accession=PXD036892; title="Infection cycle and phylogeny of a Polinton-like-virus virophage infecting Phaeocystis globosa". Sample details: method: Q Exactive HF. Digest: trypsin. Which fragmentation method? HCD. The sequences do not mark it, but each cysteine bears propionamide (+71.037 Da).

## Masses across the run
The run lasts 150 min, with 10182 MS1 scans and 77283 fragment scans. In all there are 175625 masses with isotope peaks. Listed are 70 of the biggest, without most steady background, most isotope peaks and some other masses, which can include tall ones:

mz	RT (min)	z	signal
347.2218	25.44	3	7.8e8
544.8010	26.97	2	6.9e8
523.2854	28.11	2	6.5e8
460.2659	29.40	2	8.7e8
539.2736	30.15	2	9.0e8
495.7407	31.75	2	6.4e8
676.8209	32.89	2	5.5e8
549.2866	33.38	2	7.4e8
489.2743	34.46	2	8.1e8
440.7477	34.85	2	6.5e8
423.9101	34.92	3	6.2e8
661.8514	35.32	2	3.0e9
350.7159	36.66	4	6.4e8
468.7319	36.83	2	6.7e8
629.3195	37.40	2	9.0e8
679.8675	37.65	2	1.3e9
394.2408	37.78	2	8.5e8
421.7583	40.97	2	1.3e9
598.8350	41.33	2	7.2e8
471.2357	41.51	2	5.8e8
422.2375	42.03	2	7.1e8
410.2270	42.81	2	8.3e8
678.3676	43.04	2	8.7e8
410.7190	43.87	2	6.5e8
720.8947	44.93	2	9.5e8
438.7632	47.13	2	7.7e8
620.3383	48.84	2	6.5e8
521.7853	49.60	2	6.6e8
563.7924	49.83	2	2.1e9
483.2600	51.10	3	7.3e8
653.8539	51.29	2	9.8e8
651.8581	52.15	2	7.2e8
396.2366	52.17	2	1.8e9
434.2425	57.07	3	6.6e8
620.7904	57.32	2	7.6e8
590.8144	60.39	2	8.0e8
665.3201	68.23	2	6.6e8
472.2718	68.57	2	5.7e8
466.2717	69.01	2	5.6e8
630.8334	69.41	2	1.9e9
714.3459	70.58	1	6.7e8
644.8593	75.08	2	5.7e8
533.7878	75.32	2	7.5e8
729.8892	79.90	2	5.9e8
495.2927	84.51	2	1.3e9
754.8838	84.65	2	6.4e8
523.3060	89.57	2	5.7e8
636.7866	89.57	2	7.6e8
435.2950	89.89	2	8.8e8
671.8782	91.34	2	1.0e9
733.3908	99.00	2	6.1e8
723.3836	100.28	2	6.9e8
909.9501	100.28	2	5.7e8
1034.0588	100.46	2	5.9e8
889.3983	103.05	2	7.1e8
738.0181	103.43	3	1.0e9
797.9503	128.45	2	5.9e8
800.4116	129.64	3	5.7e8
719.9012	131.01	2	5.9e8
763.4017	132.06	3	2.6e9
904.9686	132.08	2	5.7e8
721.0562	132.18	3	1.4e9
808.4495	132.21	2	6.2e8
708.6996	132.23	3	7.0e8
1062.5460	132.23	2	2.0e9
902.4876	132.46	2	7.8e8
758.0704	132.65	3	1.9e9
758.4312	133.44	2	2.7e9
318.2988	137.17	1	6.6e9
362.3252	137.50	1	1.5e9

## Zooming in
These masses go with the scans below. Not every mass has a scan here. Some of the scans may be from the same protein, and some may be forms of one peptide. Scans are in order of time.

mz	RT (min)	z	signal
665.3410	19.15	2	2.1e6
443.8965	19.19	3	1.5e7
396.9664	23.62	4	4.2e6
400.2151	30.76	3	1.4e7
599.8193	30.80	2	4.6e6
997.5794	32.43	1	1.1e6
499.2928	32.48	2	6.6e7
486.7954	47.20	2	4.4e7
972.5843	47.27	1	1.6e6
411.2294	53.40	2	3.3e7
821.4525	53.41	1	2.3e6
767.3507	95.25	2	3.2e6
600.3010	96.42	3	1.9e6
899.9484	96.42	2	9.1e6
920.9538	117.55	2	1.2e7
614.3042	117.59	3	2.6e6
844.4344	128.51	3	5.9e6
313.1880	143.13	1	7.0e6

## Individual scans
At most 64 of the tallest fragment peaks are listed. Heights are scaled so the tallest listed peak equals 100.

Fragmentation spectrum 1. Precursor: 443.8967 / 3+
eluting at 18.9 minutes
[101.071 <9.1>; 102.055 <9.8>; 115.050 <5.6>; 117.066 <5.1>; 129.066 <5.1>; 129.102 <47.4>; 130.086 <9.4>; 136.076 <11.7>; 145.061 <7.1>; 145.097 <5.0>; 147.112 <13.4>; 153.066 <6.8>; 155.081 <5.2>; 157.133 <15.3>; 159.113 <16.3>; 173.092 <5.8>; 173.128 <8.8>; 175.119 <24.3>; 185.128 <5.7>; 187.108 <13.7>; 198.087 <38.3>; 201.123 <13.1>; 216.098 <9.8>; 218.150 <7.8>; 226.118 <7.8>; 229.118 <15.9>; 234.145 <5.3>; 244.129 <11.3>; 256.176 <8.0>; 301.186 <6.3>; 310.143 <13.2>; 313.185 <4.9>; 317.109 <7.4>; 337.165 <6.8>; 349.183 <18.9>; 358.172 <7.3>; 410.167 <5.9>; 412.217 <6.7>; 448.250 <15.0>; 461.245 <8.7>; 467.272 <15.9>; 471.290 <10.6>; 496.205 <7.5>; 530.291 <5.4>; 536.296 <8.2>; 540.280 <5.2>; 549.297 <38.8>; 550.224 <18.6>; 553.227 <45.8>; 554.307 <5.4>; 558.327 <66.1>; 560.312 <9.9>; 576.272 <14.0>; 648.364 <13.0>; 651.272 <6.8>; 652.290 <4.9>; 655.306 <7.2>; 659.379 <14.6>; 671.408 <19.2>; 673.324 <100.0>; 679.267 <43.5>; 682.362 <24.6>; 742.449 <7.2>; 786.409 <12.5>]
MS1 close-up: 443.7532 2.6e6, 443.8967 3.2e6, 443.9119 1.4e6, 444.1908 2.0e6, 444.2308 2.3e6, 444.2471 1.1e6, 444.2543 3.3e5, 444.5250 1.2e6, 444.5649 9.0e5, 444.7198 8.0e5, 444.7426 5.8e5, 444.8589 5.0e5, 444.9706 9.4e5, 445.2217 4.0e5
Assignment: VSNDKLPGTQDR
Match probability: 0.90
Protein: K Homology domain-containing protein (PANT1444_LOCUS6999, A0A7S0EE98, Phaeocystis antarctica)
Peaks accounted for: 175.119 -> y1 | 576.272 -> y5 | 673.324 -> y6 | 337.165 -> y6(2+) | 786.409 -> y7 | 187.108 -> b2 | 159.113 -> a2 | 317.109 -> internal SND | 358.172 -> internal NDK | 101.071 -> imm Q

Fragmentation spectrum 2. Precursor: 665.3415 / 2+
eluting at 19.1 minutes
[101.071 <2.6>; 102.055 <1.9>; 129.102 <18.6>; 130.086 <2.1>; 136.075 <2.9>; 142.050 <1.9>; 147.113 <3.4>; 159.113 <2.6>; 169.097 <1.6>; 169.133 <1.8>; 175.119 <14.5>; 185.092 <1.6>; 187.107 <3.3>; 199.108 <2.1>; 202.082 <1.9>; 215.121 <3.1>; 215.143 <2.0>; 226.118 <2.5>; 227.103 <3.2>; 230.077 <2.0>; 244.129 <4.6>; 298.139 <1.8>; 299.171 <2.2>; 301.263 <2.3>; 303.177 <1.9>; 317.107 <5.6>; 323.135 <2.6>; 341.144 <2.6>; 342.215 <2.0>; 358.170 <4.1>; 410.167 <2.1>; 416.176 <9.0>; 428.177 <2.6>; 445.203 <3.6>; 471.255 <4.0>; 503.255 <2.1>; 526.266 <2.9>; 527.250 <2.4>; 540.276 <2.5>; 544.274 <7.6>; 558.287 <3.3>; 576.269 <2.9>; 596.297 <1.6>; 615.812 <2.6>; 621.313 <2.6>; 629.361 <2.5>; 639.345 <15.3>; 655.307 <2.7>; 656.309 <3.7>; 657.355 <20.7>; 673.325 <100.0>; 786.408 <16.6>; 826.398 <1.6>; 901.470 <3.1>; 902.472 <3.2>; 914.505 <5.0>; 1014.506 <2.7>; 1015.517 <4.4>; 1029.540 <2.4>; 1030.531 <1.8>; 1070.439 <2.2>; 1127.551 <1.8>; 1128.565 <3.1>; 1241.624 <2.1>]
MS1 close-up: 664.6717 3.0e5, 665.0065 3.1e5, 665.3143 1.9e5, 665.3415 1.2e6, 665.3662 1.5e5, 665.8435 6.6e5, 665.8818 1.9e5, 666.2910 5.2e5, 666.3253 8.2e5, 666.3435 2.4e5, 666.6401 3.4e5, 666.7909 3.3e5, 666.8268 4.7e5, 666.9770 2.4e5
Same neutral mass as scan 1, at another charge and at about the same time. The peaks in common include scan 1's b2, y1, y5, y6 and y7.
Assignment: VSNDKLPGTQDR
Match probability: 0.99
Protein: K Homology domain-containing protein (PANT1444_LOCUS6999, A0A7S0EE98, Phaeocystis antarctica)
Peaks accounted for: 175.119 -> y1 | 576.269 -> y5 | 673.325 -> y6 | 786.408 -> y7 | 914.505 -> y8 | 1029.540 -> y9 | 615.812 -> y11(2+) | 187.107 -> b2 | 416.176 -> b4 | 544.274 -> b5 | 657.355 -> b6 | 169.097 -> b2-18 | 526.266 -> b5-18 | 527.250 -> b5-17 | 639.345 -> b6-18 | 159.113 -> a2 | 629.361 -> a6 | 202.082 -> internal SN | 230.077 -> internal ND | 244.129 -> internal DK | 317.107 -> internal SND | 358.170 -> internal NDK | 445.203 -> internal SNDK | 471.255 -> internal NDKL | 101.071 -> imm Q

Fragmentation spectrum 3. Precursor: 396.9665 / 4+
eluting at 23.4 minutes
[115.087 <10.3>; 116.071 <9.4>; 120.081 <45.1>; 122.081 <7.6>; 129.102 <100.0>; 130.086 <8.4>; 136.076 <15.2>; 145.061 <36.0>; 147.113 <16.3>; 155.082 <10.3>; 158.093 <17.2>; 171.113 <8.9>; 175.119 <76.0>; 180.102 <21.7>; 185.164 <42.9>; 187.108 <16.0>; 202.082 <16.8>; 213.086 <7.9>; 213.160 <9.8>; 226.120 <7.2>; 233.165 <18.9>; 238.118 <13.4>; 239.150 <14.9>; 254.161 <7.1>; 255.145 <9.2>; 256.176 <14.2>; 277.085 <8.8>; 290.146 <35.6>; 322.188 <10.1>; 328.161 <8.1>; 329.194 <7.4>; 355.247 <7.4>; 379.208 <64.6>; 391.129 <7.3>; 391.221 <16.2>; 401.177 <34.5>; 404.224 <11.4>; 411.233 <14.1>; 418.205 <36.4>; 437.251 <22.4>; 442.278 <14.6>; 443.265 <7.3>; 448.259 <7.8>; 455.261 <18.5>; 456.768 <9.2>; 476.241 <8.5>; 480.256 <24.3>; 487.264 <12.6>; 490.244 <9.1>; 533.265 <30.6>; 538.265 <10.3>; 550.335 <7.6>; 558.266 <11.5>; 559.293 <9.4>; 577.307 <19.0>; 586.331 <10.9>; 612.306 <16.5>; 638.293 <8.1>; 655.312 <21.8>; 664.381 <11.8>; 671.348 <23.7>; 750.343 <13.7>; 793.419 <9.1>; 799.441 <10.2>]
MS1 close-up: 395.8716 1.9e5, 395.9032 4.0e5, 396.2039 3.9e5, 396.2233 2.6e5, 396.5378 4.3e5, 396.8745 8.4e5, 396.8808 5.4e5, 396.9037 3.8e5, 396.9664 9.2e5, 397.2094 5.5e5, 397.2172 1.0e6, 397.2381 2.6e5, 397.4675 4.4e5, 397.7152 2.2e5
Relative to scan 2, this peptide measures about 255.17 Da heavier. Recurring here: that scan's y1. Moved by the same mass: scan 2's b2 to 442.278 (b4 here), b4 to 671.348 (b6 here), b5 to 799.441 (b7 here).
Assignment: VRVSNDKLPGTQDR
Match probability: 0.99
Protein: K Homology domain-containing protein (PANT1444_LOCUS6999, A0A7S0EE98, Phaeocystis antarctica)
Peaks accounted for: 175.119 -> y1 | 290.146 -> y2 | 418.205 -> y3 | 256.176 -> b2 | 355.247 -> b3 | 442.278 -> b4 | 671.348 -> b6 | 799.441 -> b7 | 456.768 -> b8(2+) | 158.093 -> y1-17 | 401.177 -> y3-17 | 558.266 -> y5-18 | 655.312 -> y6-18 | 328.161 -> y6-18(2+) | 239.150 -> b2-17 | 120.081 -> b2-17(2+) | 391.221 -> b7-18(2+) | 448.259 -> b8-17(2+)

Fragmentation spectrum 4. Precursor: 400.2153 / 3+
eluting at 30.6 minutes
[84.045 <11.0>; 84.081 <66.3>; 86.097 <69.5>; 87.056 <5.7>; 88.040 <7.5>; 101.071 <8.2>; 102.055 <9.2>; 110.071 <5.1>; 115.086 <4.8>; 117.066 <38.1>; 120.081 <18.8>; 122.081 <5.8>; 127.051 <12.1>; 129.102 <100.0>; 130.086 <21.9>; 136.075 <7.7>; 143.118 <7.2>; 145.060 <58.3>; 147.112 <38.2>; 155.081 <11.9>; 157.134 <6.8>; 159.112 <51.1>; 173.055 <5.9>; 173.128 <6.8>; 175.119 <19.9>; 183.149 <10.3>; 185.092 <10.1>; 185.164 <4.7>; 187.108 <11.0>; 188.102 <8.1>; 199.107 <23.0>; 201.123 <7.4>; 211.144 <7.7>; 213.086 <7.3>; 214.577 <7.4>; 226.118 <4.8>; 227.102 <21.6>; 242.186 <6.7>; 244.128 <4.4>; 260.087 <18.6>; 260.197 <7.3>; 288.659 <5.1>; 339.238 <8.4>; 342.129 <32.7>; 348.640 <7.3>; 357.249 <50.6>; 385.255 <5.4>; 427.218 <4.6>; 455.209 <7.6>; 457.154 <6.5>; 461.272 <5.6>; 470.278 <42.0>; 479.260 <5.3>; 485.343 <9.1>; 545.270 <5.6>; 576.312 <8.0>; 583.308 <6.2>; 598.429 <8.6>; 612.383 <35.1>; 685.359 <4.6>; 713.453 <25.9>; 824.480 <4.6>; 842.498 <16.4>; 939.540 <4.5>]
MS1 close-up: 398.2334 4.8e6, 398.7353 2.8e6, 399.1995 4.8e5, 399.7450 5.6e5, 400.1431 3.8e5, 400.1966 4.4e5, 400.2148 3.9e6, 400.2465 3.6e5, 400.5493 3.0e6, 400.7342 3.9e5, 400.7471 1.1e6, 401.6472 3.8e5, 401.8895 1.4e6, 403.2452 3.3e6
Assignment: SGDPEDLKPLK
Match probability: 0.99
Protein: asparagine synthase (glutamine-hydrolyzing) (PANT1444_LOCUS16947, A0A7S0HVQ6, Phaeocystis antarctica)
Peaks accounted for: 147.112 -> y1 | 260.197 -> y2 | 357.249 -> y3 | 485.343 -> y4 | 598.429 -> y5 | 713.453 -> y6 | 842.498 -> y7 | 470.278 -> y8(2+) | 145.060 -> b2 | 260.087 -> b3 | 129.102 -> y1-18 | 130.086 -> y1-17 | 242.186 -> y2-18 | 339.238 -> y3-18 | 824.480 -> y7-18 | 461.272 -> y8-18(2+) | 127.051 -> b2-18 | 117.066 -> a2 | 173.055 -> internal GD | 183.149 -> internal PL-28 | 185.092 -> internal DP-28 | 199.107 -> internal PE-28 | 211.144 -> internal PL | 213.086 -> internal DP | 227.102 -> internal PE | 342.129 -> internal DPE | 455.209 -> internal PEDL | 457.154 -> internal DPED | 583.308 -> internal PEDLK | 84.045 -> imm E-18 | 84.081 -> imm K-17 | 86.097 -> imm L/I | 88.040 -> imm D | 102.055 -> imm E

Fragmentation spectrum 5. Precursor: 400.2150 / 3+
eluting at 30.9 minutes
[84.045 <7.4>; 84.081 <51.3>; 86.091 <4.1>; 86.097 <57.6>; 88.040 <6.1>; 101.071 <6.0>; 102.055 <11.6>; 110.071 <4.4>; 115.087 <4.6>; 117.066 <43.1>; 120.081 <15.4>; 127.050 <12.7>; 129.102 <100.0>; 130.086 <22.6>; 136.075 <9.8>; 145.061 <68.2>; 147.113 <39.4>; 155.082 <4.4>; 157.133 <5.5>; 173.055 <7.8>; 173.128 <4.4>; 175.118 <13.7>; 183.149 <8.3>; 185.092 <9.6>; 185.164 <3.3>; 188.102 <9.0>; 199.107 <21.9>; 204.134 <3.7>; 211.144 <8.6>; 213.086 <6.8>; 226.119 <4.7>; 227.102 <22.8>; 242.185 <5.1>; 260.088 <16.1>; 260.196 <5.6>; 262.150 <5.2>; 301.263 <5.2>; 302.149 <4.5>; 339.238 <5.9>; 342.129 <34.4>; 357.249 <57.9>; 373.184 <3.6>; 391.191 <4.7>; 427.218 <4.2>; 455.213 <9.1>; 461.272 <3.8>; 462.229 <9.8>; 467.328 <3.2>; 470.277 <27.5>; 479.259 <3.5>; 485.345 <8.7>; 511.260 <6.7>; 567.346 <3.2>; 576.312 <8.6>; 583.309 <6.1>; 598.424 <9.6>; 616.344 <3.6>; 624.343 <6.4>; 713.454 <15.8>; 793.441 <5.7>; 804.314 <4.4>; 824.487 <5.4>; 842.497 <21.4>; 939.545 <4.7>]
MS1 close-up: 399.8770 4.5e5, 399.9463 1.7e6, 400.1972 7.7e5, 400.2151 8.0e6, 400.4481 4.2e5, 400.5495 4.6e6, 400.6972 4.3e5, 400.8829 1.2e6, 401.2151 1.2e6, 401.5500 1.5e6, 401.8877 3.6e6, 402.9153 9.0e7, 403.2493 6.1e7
Same precursor as scan 4 and at about the same time. Recurring here: that scan's y1, y2, y3, y4, y5, y6, y7 and y8(2+).
Assignment: SGDPEDLKPLK
Match probability: 0.99
Protein: asparagine synthase (glutamine-hydrolyzing) (PANT1444_LOCUS16947, A0A7S0HVQ6, Phaeocystis antarctica)
Peaks accounted for: 147.113 -> y1 | 260.196 -> y2 | 357.249 -> y3 | 485.345 -> y4 | 598.424 -> y5 | 713.454 -> y6 | 842.497 -> y7 | 939.545 -> y8 | 470.277 -> y8(2+) | 145.061 -> b2 | 260.088 -> b3 | 129.102 -> y1-18 | 130.086 -> y1-17 | 242.185 -> y2-18 | 339.238 -> y3-18 | 824.487 -> y7-18 | 461.272 -> y8-18(2+) | 127.050 -> b2-18 | 117.066 -> a2 | 173.055 -> internal GD | 183.149 -> internal PL-28 | 185.092 -> internal DP-28 | 199.107 -> internal PE-28 | 211.144 -> internal PL | 213.086 -> internal DP | 227.102 -> internal PE | 342.129 -> internal DPE | 455.213 -> internal PEDL | 583.309 -> internal PEDLK | 84.045 -> imm E-18 | 84.081 -> imm K-17 | 86.097 -> imm L/I | 88.040 -> imm D | 102.055 -> imm E

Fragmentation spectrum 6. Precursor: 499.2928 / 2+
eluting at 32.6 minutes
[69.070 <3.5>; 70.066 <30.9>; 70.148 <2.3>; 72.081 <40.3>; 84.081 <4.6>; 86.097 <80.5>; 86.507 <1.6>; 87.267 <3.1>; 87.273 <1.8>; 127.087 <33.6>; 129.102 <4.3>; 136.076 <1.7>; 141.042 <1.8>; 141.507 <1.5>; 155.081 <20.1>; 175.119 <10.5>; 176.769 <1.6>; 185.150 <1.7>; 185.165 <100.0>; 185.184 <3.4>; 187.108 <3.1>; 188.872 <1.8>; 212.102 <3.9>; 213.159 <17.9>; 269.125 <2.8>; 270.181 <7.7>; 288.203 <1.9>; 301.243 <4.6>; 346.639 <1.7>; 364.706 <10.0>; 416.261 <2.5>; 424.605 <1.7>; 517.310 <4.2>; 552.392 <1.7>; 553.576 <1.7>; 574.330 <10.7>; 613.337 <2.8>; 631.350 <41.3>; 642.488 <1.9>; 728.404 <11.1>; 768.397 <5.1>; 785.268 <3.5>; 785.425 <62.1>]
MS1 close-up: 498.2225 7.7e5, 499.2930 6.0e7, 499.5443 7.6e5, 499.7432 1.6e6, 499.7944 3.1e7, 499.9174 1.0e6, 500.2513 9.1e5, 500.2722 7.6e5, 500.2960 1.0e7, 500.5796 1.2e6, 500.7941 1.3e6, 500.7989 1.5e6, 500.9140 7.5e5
Assignment: VIGPGGTQIR
Match probability: 0.99
Protein: K Homology domain-containing protein (PANT1444_LOCUS6999, A0A7S0EE98, Phaeocystis antarctica)
Peaks accounted for: 175.119 -> y1 | 288.203 -> y2 | 416.261 -> y3 | 517.310 -> y4 | 574.330 -> y5 | 631.350 -> y6 | 728.404 -> y7 | 364.706 -> y7(2+) | 785.425 -> y8 | 213.159 -> b2 | 270.181 -> b3 | 613.337 -> y6-18 | 768.397 -> y8-17 | 185.165 -> a2 | 127.087 -> internal GP-28 | 155.081 -> internal GP | 212.102 -> internal GPG | 269.125 -> internal GPGG | 70.066 -> imm P | 72.081 -> imm V | 86.097 -> imm L/I

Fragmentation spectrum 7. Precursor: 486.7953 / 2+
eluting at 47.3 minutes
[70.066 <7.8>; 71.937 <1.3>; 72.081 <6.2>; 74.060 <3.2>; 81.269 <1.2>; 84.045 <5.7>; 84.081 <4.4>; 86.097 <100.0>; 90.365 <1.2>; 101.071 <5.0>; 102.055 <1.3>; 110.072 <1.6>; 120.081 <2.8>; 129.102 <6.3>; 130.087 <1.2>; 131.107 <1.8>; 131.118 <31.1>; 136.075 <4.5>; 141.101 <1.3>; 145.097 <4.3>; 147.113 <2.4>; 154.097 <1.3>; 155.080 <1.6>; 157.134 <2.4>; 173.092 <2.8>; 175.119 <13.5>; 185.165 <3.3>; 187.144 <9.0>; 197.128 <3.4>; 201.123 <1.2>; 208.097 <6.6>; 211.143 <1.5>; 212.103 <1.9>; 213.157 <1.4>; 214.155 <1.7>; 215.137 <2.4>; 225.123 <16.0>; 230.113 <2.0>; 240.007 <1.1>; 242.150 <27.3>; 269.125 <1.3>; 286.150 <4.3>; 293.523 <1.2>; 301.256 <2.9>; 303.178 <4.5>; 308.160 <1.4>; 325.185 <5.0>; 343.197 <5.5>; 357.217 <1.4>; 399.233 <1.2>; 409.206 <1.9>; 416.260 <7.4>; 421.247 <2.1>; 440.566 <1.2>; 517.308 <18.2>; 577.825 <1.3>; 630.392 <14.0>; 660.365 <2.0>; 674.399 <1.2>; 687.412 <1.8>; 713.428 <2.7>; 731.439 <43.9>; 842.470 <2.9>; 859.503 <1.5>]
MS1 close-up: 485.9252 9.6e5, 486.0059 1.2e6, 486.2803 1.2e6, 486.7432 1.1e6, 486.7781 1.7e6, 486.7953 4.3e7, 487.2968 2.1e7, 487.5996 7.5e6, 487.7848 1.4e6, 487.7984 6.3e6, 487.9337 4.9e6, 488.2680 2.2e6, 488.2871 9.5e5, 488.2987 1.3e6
Assignment: LQTLTLQR
Match probability: 0.99
Protein: asparagine synthase (glutamine-hydrolyzing) (PANT1444_LOCUS16947, A0A7S0HVQ6, Phaeocystis antarctica)
Peaks accounted for: 175.119 -> y1 | 303.178 -> y2 | 416.260 -> y3 | 517.308 -> y4 | 630.392 -> y5 | 731.439 -> y6 | 859.503 -> y7 | 242.150 -> b2 | 343.197 -> b3 | 286.150 -> y2-17 | 399.233 -> y3-17 | 713.428 -> y6-18 | 357.217 -> y6-18(2+) | 842.470 -> y7-17 | 421.247 -> y7-18(2+) | 225.123 -> b2-17 | 325.185 -> b3-18 | 214.155 -> a2 | 187.144 -> internal TL-28 | 197.128 -> internal TL-18 | 212.103 -> internal QT-18 | 215.137 -> internal TL | 230.113 -> internal QT | 74.060 -> imm T | 84.045 -> imm Q-17 | 86.097 -> imm L/I | 101.071 -> imm Q

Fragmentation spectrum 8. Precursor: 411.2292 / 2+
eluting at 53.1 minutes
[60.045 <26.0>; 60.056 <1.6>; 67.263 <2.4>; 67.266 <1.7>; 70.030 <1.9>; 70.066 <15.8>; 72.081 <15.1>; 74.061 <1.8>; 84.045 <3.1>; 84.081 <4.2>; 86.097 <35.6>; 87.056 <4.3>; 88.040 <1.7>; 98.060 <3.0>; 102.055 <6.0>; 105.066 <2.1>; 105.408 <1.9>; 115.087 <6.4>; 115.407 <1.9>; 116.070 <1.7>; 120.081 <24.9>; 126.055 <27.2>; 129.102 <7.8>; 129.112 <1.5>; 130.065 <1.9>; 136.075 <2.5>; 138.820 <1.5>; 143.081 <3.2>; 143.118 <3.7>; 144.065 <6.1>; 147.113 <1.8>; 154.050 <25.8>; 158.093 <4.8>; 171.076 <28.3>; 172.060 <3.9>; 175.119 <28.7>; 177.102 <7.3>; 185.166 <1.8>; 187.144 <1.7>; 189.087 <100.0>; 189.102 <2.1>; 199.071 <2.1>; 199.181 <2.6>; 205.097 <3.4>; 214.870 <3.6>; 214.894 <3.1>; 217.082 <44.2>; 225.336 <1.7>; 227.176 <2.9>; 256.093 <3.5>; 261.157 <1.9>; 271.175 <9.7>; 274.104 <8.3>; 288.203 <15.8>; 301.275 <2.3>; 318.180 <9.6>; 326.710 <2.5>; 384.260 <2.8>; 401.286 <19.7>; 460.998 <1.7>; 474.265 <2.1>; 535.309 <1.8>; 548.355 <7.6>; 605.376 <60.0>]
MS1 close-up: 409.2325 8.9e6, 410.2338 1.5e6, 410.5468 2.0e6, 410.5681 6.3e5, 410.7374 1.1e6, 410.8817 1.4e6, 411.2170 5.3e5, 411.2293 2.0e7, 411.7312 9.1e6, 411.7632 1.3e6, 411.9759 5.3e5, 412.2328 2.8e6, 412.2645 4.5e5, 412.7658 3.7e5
Assignment: SEGFLIR
Match probability: 0.99
Protein: Small ribosomal subunit protein uS9c (rps9, R9ZTT2, Phaeocystis globosa)
Peaks accounted for: 175.119 -> y1 | 288.203 -> y2 | 401.286 -> y3 | 548.355 -> y4 | 605.376 -> y5 | 217.082 -> b2 | 274.104 -> b3 | 158.093 -> y1-17 | 271.175 -> y2-17 | 384.260 -> y3-17 | 199.071 -> b2-18 | 256.093 -> b3-18 | 60.045 -> a1 | 189.087 -> a2 | 177.102 -> internal GF-28 | 199.181 -> internal LI-28 | 205.097 -> internal GF | 227.176 -> internal LI | 261.157 -> internal FL | 318.180 -> internal GFL | 84.045 -> imm E-18 | 86.097 -> imm L/I | 102.055 -> imm E | 120.081 -> imm F | 129.112 -> imm R

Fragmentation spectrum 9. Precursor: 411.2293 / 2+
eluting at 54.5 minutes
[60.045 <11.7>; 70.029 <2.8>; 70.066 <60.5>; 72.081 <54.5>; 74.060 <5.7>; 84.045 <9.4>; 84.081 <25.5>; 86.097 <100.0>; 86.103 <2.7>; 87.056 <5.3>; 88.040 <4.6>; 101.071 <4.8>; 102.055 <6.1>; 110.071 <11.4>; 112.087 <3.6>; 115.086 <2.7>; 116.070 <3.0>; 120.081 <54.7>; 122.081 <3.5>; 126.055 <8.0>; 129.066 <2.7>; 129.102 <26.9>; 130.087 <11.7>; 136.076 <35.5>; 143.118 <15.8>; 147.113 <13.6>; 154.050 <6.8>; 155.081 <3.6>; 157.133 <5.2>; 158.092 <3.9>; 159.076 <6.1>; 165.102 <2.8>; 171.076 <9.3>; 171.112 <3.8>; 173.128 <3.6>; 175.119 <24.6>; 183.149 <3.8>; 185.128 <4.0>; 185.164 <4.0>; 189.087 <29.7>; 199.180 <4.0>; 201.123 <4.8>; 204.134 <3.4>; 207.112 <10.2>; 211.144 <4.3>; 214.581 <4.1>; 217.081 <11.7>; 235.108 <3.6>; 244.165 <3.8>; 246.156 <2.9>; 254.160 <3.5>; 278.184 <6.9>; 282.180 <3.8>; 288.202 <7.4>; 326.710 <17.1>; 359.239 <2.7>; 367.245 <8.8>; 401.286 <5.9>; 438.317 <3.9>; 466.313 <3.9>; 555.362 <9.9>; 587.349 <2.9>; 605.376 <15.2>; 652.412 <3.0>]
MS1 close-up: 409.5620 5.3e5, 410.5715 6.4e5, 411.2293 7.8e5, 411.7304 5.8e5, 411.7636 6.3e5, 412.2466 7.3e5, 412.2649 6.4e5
The same precursor as scan 8. The peaks in common include scan 8's b2, y1, y2, y3 and y5.
Assignment: SEGFLIR
Match probability: 0.90
Protein: Small ribosomal subunit protein uS9c (rps9, R9ZTT2, Phaeocystis globosa)
Peaks accounted for: 175.119 -> y1 | 288.202 -> y2 | 401.286 -> y3 | 605.376 -> y5 | 217.081 -> b2 | 158.092 -> y1-17 | 60.045 -> a1 | 189.087 -> a2 | 84.045 -> imm E-18 | 86.097 -> imm L/I | 102.055 -> imm E | 112.087 -> imm R-17 | 120.081 -> imm F

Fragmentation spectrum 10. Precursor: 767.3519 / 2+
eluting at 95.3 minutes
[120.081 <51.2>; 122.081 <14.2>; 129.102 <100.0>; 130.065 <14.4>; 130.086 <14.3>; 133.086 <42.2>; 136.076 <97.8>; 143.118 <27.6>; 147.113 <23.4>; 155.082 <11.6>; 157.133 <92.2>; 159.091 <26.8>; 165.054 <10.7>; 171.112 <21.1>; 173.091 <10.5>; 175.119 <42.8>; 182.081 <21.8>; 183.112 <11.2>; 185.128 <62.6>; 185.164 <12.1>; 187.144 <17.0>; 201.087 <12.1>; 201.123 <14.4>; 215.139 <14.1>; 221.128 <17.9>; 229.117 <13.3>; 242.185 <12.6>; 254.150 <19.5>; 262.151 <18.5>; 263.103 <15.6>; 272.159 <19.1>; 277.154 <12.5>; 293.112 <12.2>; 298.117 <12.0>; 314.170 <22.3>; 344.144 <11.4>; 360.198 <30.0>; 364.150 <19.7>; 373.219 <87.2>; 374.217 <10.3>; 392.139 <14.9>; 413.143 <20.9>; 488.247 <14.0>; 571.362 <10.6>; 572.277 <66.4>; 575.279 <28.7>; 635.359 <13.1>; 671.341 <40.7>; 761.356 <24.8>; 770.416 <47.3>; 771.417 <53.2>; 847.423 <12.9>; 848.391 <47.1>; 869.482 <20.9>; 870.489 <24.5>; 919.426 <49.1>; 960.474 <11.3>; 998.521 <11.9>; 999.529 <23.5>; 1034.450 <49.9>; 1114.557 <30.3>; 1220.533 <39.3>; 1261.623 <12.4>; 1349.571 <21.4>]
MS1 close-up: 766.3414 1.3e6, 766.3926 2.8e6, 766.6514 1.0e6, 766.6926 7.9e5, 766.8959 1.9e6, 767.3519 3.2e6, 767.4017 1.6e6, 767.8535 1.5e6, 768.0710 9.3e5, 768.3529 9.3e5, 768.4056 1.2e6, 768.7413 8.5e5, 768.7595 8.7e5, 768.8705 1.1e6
Assignment: AIEWDASWSDPTR
Match probability: 0.99
Protein: asparagine synthase (glutamine-hydrolyzing) (PANT1444_LOCUS16947, A0A7S0HVQ6, Phaeocystis antarctica)
Peaks accounted for: 175.119 -> y1 | 373.219 -> y3 | 488.247 -> y4 | 575.279 -> y5 | 761.356 -> y6 | 848.391 -> y7 | 919.426 -> y8 | 1034.450 -> y9 | 1220.533 -> y10 | 1349.571 -> y11 | 185.128 -> b2 | 314.170 -> b3 | 157.133 -> a2 | 159.091 -> imm W

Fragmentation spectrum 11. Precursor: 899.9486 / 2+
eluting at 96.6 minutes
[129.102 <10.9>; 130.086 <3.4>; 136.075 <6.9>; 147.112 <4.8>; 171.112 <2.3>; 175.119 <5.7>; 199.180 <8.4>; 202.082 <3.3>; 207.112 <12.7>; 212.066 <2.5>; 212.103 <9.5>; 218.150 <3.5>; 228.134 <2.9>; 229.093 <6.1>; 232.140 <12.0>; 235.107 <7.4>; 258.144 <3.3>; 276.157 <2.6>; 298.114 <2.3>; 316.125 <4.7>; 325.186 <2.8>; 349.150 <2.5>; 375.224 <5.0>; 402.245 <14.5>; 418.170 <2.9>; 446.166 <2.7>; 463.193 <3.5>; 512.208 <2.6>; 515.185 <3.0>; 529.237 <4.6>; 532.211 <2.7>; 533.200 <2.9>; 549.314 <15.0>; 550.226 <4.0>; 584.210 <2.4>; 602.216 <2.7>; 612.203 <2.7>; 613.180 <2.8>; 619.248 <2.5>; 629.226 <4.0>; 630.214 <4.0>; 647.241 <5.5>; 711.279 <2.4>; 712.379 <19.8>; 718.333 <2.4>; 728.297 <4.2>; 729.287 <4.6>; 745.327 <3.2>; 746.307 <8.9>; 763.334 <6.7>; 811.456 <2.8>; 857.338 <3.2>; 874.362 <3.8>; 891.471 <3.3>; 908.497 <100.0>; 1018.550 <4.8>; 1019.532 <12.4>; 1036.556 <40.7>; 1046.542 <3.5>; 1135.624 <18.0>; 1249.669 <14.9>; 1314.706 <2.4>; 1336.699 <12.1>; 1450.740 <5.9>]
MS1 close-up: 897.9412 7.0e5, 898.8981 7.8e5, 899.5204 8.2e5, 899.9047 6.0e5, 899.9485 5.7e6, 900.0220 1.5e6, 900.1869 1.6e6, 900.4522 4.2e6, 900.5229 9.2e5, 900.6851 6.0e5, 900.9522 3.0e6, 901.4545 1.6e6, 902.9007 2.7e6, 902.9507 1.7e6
Assignment: SFNNSNVQPVYFGIGR
Match probability: 0.99
Protein: Small ribosomal subunit protein uS9c (rps9, R9ZTT2, Phaeocystis globosa)
Peaks accounted for: 175.119 -> y1 | 232.140 -> y2 | 402.245 -> y4 | 549.314 -> y5 | 712.379 -> y6 | 908.497 -> y8 | 1036.556 -> y9 | 1135.624 -> y10 | 1249.669 -> y11 | 1336.699 -> y12 | 1450.740 -> y13 | 235.107 -> b2 | 349.150 -> b3 | 463.193 -> b4 | 550.226 -> b5 | 763.334 -> b7 | 891.471 -> y8-17 | 1019.532 -> y9-17 | 446.166 -> b4-17 | 532.211 -> b5-18 | 533.200 -> b5-17 | 647.241 -> b6-17 | 745.327 -> b7-18 | 746.307 -> b7-17 | 874.362 -> b8-17 | 207.112 -> a2 | 171.112 -> internal GI | 202.082 -> internal NS | 228.134 -> internal VQ | 229.093 -> internal NN | 298.114 -> internal NNS-18 | 316.125 -> internal NNS | 325.186 -> internal VQP | 136.075 -> imm Y

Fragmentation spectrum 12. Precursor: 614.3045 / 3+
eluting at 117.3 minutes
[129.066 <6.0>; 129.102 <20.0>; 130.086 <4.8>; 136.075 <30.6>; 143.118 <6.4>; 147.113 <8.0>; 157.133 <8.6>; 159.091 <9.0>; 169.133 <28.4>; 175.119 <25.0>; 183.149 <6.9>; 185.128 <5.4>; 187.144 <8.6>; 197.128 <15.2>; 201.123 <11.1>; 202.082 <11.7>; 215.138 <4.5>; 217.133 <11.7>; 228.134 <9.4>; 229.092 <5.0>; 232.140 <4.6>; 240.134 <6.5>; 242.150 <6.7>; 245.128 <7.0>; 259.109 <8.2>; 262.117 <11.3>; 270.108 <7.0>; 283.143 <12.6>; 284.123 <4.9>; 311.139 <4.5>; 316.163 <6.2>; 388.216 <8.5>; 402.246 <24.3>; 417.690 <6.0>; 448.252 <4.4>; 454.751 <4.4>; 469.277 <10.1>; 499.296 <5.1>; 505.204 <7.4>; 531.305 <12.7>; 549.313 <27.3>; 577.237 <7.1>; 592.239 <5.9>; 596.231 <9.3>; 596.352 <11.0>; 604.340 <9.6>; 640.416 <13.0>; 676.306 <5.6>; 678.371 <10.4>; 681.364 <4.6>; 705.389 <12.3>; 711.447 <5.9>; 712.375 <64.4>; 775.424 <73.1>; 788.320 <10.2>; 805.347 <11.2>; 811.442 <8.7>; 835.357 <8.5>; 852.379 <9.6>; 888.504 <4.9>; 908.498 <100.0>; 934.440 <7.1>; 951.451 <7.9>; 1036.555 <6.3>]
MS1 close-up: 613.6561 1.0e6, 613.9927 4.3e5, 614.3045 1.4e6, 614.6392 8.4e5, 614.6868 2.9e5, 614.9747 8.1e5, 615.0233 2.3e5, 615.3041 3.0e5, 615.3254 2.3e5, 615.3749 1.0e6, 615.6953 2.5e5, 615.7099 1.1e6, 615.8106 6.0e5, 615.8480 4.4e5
Compared with scan 11, the neutral mass is about 42.01 Da heavier. Recurring here: scan 11's y1, y2, y4, y5, y6, y8 and y9. Shifted by that mass: scan 11's b4 to 505.204, b5 to 592.239, b7 to 805.347.
Assignment: (+42.01)-SFNNSNVQPVYFGIGR
Match probability: 0.99
Protein: Small ribosomal subunit protein uS9c (rps9, R9ZTT2, Phaeocystis globosa)
Peaks accounted for: 175.119 -> y1 | 232.140 -> y2 | 402.246 -> y4 | 549.313 -> y5 | 712.375 -> y6 | 811.442 -> y7 | 908.498 -> y8 | 454.751 -> y8(2+) | 1036.555 -> y9 | 505.204 -> b4 | 592.239 -> b5 | 805.347 -> b7 | 259.109 -> b2-18 | 788.320 -> b7-17 | 169.133 -> internal PV-28 | 197.128 -> internal PV | 202.082 -> internal NS | 228.134 -> internal VQ | 229.092 -> internal NN | 262.117 -> internal FN | 283.143 -> internal YF-28 | 311.139 -> internal YF | 136.075 -> imm Y

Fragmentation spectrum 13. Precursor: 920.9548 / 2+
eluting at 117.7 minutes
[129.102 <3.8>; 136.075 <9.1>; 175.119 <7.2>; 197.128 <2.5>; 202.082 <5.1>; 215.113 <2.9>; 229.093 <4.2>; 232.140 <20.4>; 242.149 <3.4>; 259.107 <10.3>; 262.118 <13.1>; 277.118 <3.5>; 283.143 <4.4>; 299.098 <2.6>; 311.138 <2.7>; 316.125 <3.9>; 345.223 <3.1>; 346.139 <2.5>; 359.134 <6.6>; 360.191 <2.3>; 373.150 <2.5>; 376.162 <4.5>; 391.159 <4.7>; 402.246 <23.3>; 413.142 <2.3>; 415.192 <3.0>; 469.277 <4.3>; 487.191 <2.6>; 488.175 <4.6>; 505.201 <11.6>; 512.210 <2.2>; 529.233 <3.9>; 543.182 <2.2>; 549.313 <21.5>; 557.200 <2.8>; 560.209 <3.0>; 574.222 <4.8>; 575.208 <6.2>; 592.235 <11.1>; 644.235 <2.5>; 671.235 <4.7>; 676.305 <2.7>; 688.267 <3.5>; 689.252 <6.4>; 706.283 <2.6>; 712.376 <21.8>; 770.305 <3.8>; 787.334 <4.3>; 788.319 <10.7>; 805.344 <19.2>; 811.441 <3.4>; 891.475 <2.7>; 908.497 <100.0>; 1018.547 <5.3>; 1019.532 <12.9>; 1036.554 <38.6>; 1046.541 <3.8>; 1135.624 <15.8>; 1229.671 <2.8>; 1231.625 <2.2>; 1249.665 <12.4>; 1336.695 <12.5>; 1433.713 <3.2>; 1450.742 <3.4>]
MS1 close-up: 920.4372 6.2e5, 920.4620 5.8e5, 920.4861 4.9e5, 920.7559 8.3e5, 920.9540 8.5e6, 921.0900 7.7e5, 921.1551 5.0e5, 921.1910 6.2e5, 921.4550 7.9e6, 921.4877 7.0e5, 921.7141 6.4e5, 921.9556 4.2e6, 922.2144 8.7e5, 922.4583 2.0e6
The same neutral mass as scan 12, in a different charge state and at about the same time. Shared peaks include scan 12's y1, y2, y4, y5, y6, y7, y8 and y9.
Assignment: (+42.01)-SFNNSNVQPVYFGIGR
Match probability: 0.99
Protein: Small ribosomal subunit protein uS9c (rps9, R9ZTT2, Phaeocystis globosa)
Peaks accounted for: 175.119 -> y1 | 232.140 -> y2 | 345.223 -> y3 | 402.246 -> y4 | 549.313 -> y5 | 712.376 -> y6 | 811.441 -> y7 | 908.497 -> y8 | 1036.554 -> y9 | 1135.624 -> y10 | 1249.665 -> y11 | 1336.695 -> y12 | 1450.742 -> y13 | 277.118 -> b2 | 391.159 -> b3 | 505.201 -> b4 | 592.235 -> b5 | 706.283 -> b6 | 805.344 -> b7 | 215.113 -> y2-17 | 891.475 -> y8-17 | 1019.532 -> y9-17 | 1433.713 -> y13-17 | 259.107 -> b2-18 | 373.150 -> b3-18 | 487.191 -> b4-18 | 488.175 -> b4-17 | 574.222 -> b5-18 | 575.208 -> b5-17 | 688.267 -> b6-18 | 689.252 -> b6-17 | 787.334 -> b7-18 | 788.319 -> b7-17 | 197.128 -> internal PV | 202.082 -> internal NS | 229.093 -> internal NN | 262.118 -> internal FN | 283.143 -> internal YF-28 | 311.138 -> internal YF | 316.125 -> internal NNS | 360.191 -> internal PVY | 376.162 -> internal FNN | 415.192 -> internal NSNV | 136.075 -> imm Y

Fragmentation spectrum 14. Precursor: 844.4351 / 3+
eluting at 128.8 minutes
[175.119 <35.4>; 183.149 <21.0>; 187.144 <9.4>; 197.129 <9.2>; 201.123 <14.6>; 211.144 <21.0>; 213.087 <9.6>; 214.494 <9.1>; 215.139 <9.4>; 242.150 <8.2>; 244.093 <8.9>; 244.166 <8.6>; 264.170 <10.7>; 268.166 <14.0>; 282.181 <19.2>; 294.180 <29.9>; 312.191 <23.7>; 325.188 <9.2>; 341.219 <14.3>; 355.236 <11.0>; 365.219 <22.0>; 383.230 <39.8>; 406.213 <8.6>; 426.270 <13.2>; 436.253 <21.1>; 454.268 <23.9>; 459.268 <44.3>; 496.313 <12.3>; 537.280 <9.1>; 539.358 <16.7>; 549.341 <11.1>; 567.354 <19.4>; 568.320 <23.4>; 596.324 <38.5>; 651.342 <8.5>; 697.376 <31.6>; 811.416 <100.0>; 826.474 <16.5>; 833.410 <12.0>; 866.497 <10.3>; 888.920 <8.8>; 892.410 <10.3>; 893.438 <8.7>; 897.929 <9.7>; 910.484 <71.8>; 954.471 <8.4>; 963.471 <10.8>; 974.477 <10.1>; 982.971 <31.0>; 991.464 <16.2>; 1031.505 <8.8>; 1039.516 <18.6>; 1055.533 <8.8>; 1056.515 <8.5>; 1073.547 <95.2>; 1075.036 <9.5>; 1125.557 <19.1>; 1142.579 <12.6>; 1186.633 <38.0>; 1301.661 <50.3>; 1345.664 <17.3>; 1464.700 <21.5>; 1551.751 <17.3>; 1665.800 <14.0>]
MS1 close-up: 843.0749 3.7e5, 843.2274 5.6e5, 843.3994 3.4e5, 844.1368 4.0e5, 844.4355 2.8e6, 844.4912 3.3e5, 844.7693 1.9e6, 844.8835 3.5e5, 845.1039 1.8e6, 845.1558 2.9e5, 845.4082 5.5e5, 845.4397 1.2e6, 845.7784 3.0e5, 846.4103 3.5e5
Assignment: APLTALGLENSYDIYVNTHGGGLR
Match probability: 0.99
Protein: Small ribosomal subunit protein uS9c (rps9, R9ZTT2, Phaeocystis globosa)
Peaks accounted for: 175.119 -> y1 | 459.268 -> y5 | 596.324 -> y6 | 697.376 -> y7 | 811.416 -> y8 | 406.213 -> y8(2+) | 910.484 -> y9 | 1073.547 -> y10 | 537.280 -> y10(2+) | 1186.633 -> y11 | 1301.661 -> y12 | 651.342 -> y12(2+) | 1551.751 -> y14 | 1665.800 -> y15 | 833.410 -> y15(2+) | 897.929 -> y16(2+) | 954.471 -> y17(2+) | 982.971 -> y18(2+) | 1039.516 -> y19(2+) | 1075.036 -> y20(2+) | 1125.557 -> y21(2+) | 282.181 -> b3 | 383.230 -> b4 | 454.268 -> b5 | 567.354 -> b6 | 866.497 -> b9 | 1345.664 -> b13 | 1055.533 -> y10-18 | 1056.515 -> y10-17 | 888.920 -> y16-18(2+) | 974.477 -> y18-17(2+) | 264.170 -> b3-18 | 365.219 -> b4-18 | 436.253 -> b5-18 | 549.341 -> b6-18 | 355.236 -> a4 | 426.270 -> a5 | 539.358 -> a6 | 183.149 -> internal PL-28 | 187.144 -> internal LT-28 | 197.129 -> internal LT-18 | 211.144 -> internal PL | 215.139 -> internal LT | 242.150 -> internal ALG | 244.093 -> internal EN | 294.180 -> internal PLT-18 | 312.191 -> internal PLT | 496.313 -> internal PLTAL

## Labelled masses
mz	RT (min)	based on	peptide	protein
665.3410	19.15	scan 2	VSNDKLPGTQDR	K Homology domain-containing protein (A0A7S0EE98)
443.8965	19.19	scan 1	VSNDKLPGTQDR	K Homology domain-containing protein (A0A7S0EE98)
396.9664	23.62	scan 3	VRVSNDKLPGTQDR	K Homology domain-containing protein (A0A7S0EE98)
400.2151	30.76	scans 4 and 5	SGDPEDLKPLK	asparagine synthase (glutamine-hydrolyzing) (A0A7S0HVQ6)
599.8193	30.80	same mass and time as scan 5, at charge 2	SGDPEDLKPLK	asparagine synthase (glutamine-hydrolyzing) (A0A7S0HVQ6)
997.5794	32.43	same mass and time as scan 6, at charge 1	VIGPGGTQIR	K Homology domain-containing protein (A0A7S0EE98)
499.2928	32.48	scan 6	VIGPGGTQIR	K Homology domain-containing protein (A0A7S0EE98)
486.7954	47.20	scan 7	LQTLTLQR	asparagine synthase (glutamine-hydrolyzing) (A0A7S0HVQ6)
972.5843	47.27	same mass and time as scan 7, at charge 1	LQTLTLQR	asparagine synthase (glutamine-hydrolyzing) (A0A7S0HVQ6)
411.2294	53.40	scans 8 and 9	SEGFLIR	rps9
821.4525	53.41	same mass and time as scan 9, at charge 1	SEGFLIR	rps9
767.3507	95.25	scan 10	AIEWDASWSDPTR	asparagine synthase (glutamine-hydrolyzing) (A0A7S0HVQ6)
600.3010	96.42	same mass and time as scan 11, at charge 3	SFNNSNVQPVYFGIGR	rps9
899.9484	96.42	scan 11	SFNNSNVQPVYFGIGR	rps9
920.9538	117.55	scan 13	(+42.01)-SFNNSNVQPVYFGIGR	rps9
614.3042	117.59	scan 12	(+42.01)-SFNNSNVQPVYFGIGR	rps9
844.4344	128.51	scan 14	APLTALGLENSYDIYVNTHGGGLR	rps9
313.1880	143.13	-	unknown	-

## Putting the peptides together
- Scans 1, 2, 3 and 6: 3 peptides of K Homology domain-containing protein (PANT1444_LOCUS6999, A0A7S0EE98, Phaeocystis antarctica). These scans cover residues 322-331 and 341-354 of its 546 residues.
- Scans 4, 5, 7 and 10: 3 peptides of asparagine synthase (glutamine-hydrolyzing) (PANT1444_LOCUS16947, A0A7S0HVQ6, Phaeocystis antarctica). These scans cover residues 80-87, 329-339 and 610-622 of its 637 residues.
- Scans 8, 9, 11, 12, 13 and 14: 3 peptides of Small ribosomal subunit protein uS9c (rps9, R9ZTT2, Phaeocystis globosa). These scans cover residues 2-17, 57-80 and 107-113 of its 137 residues.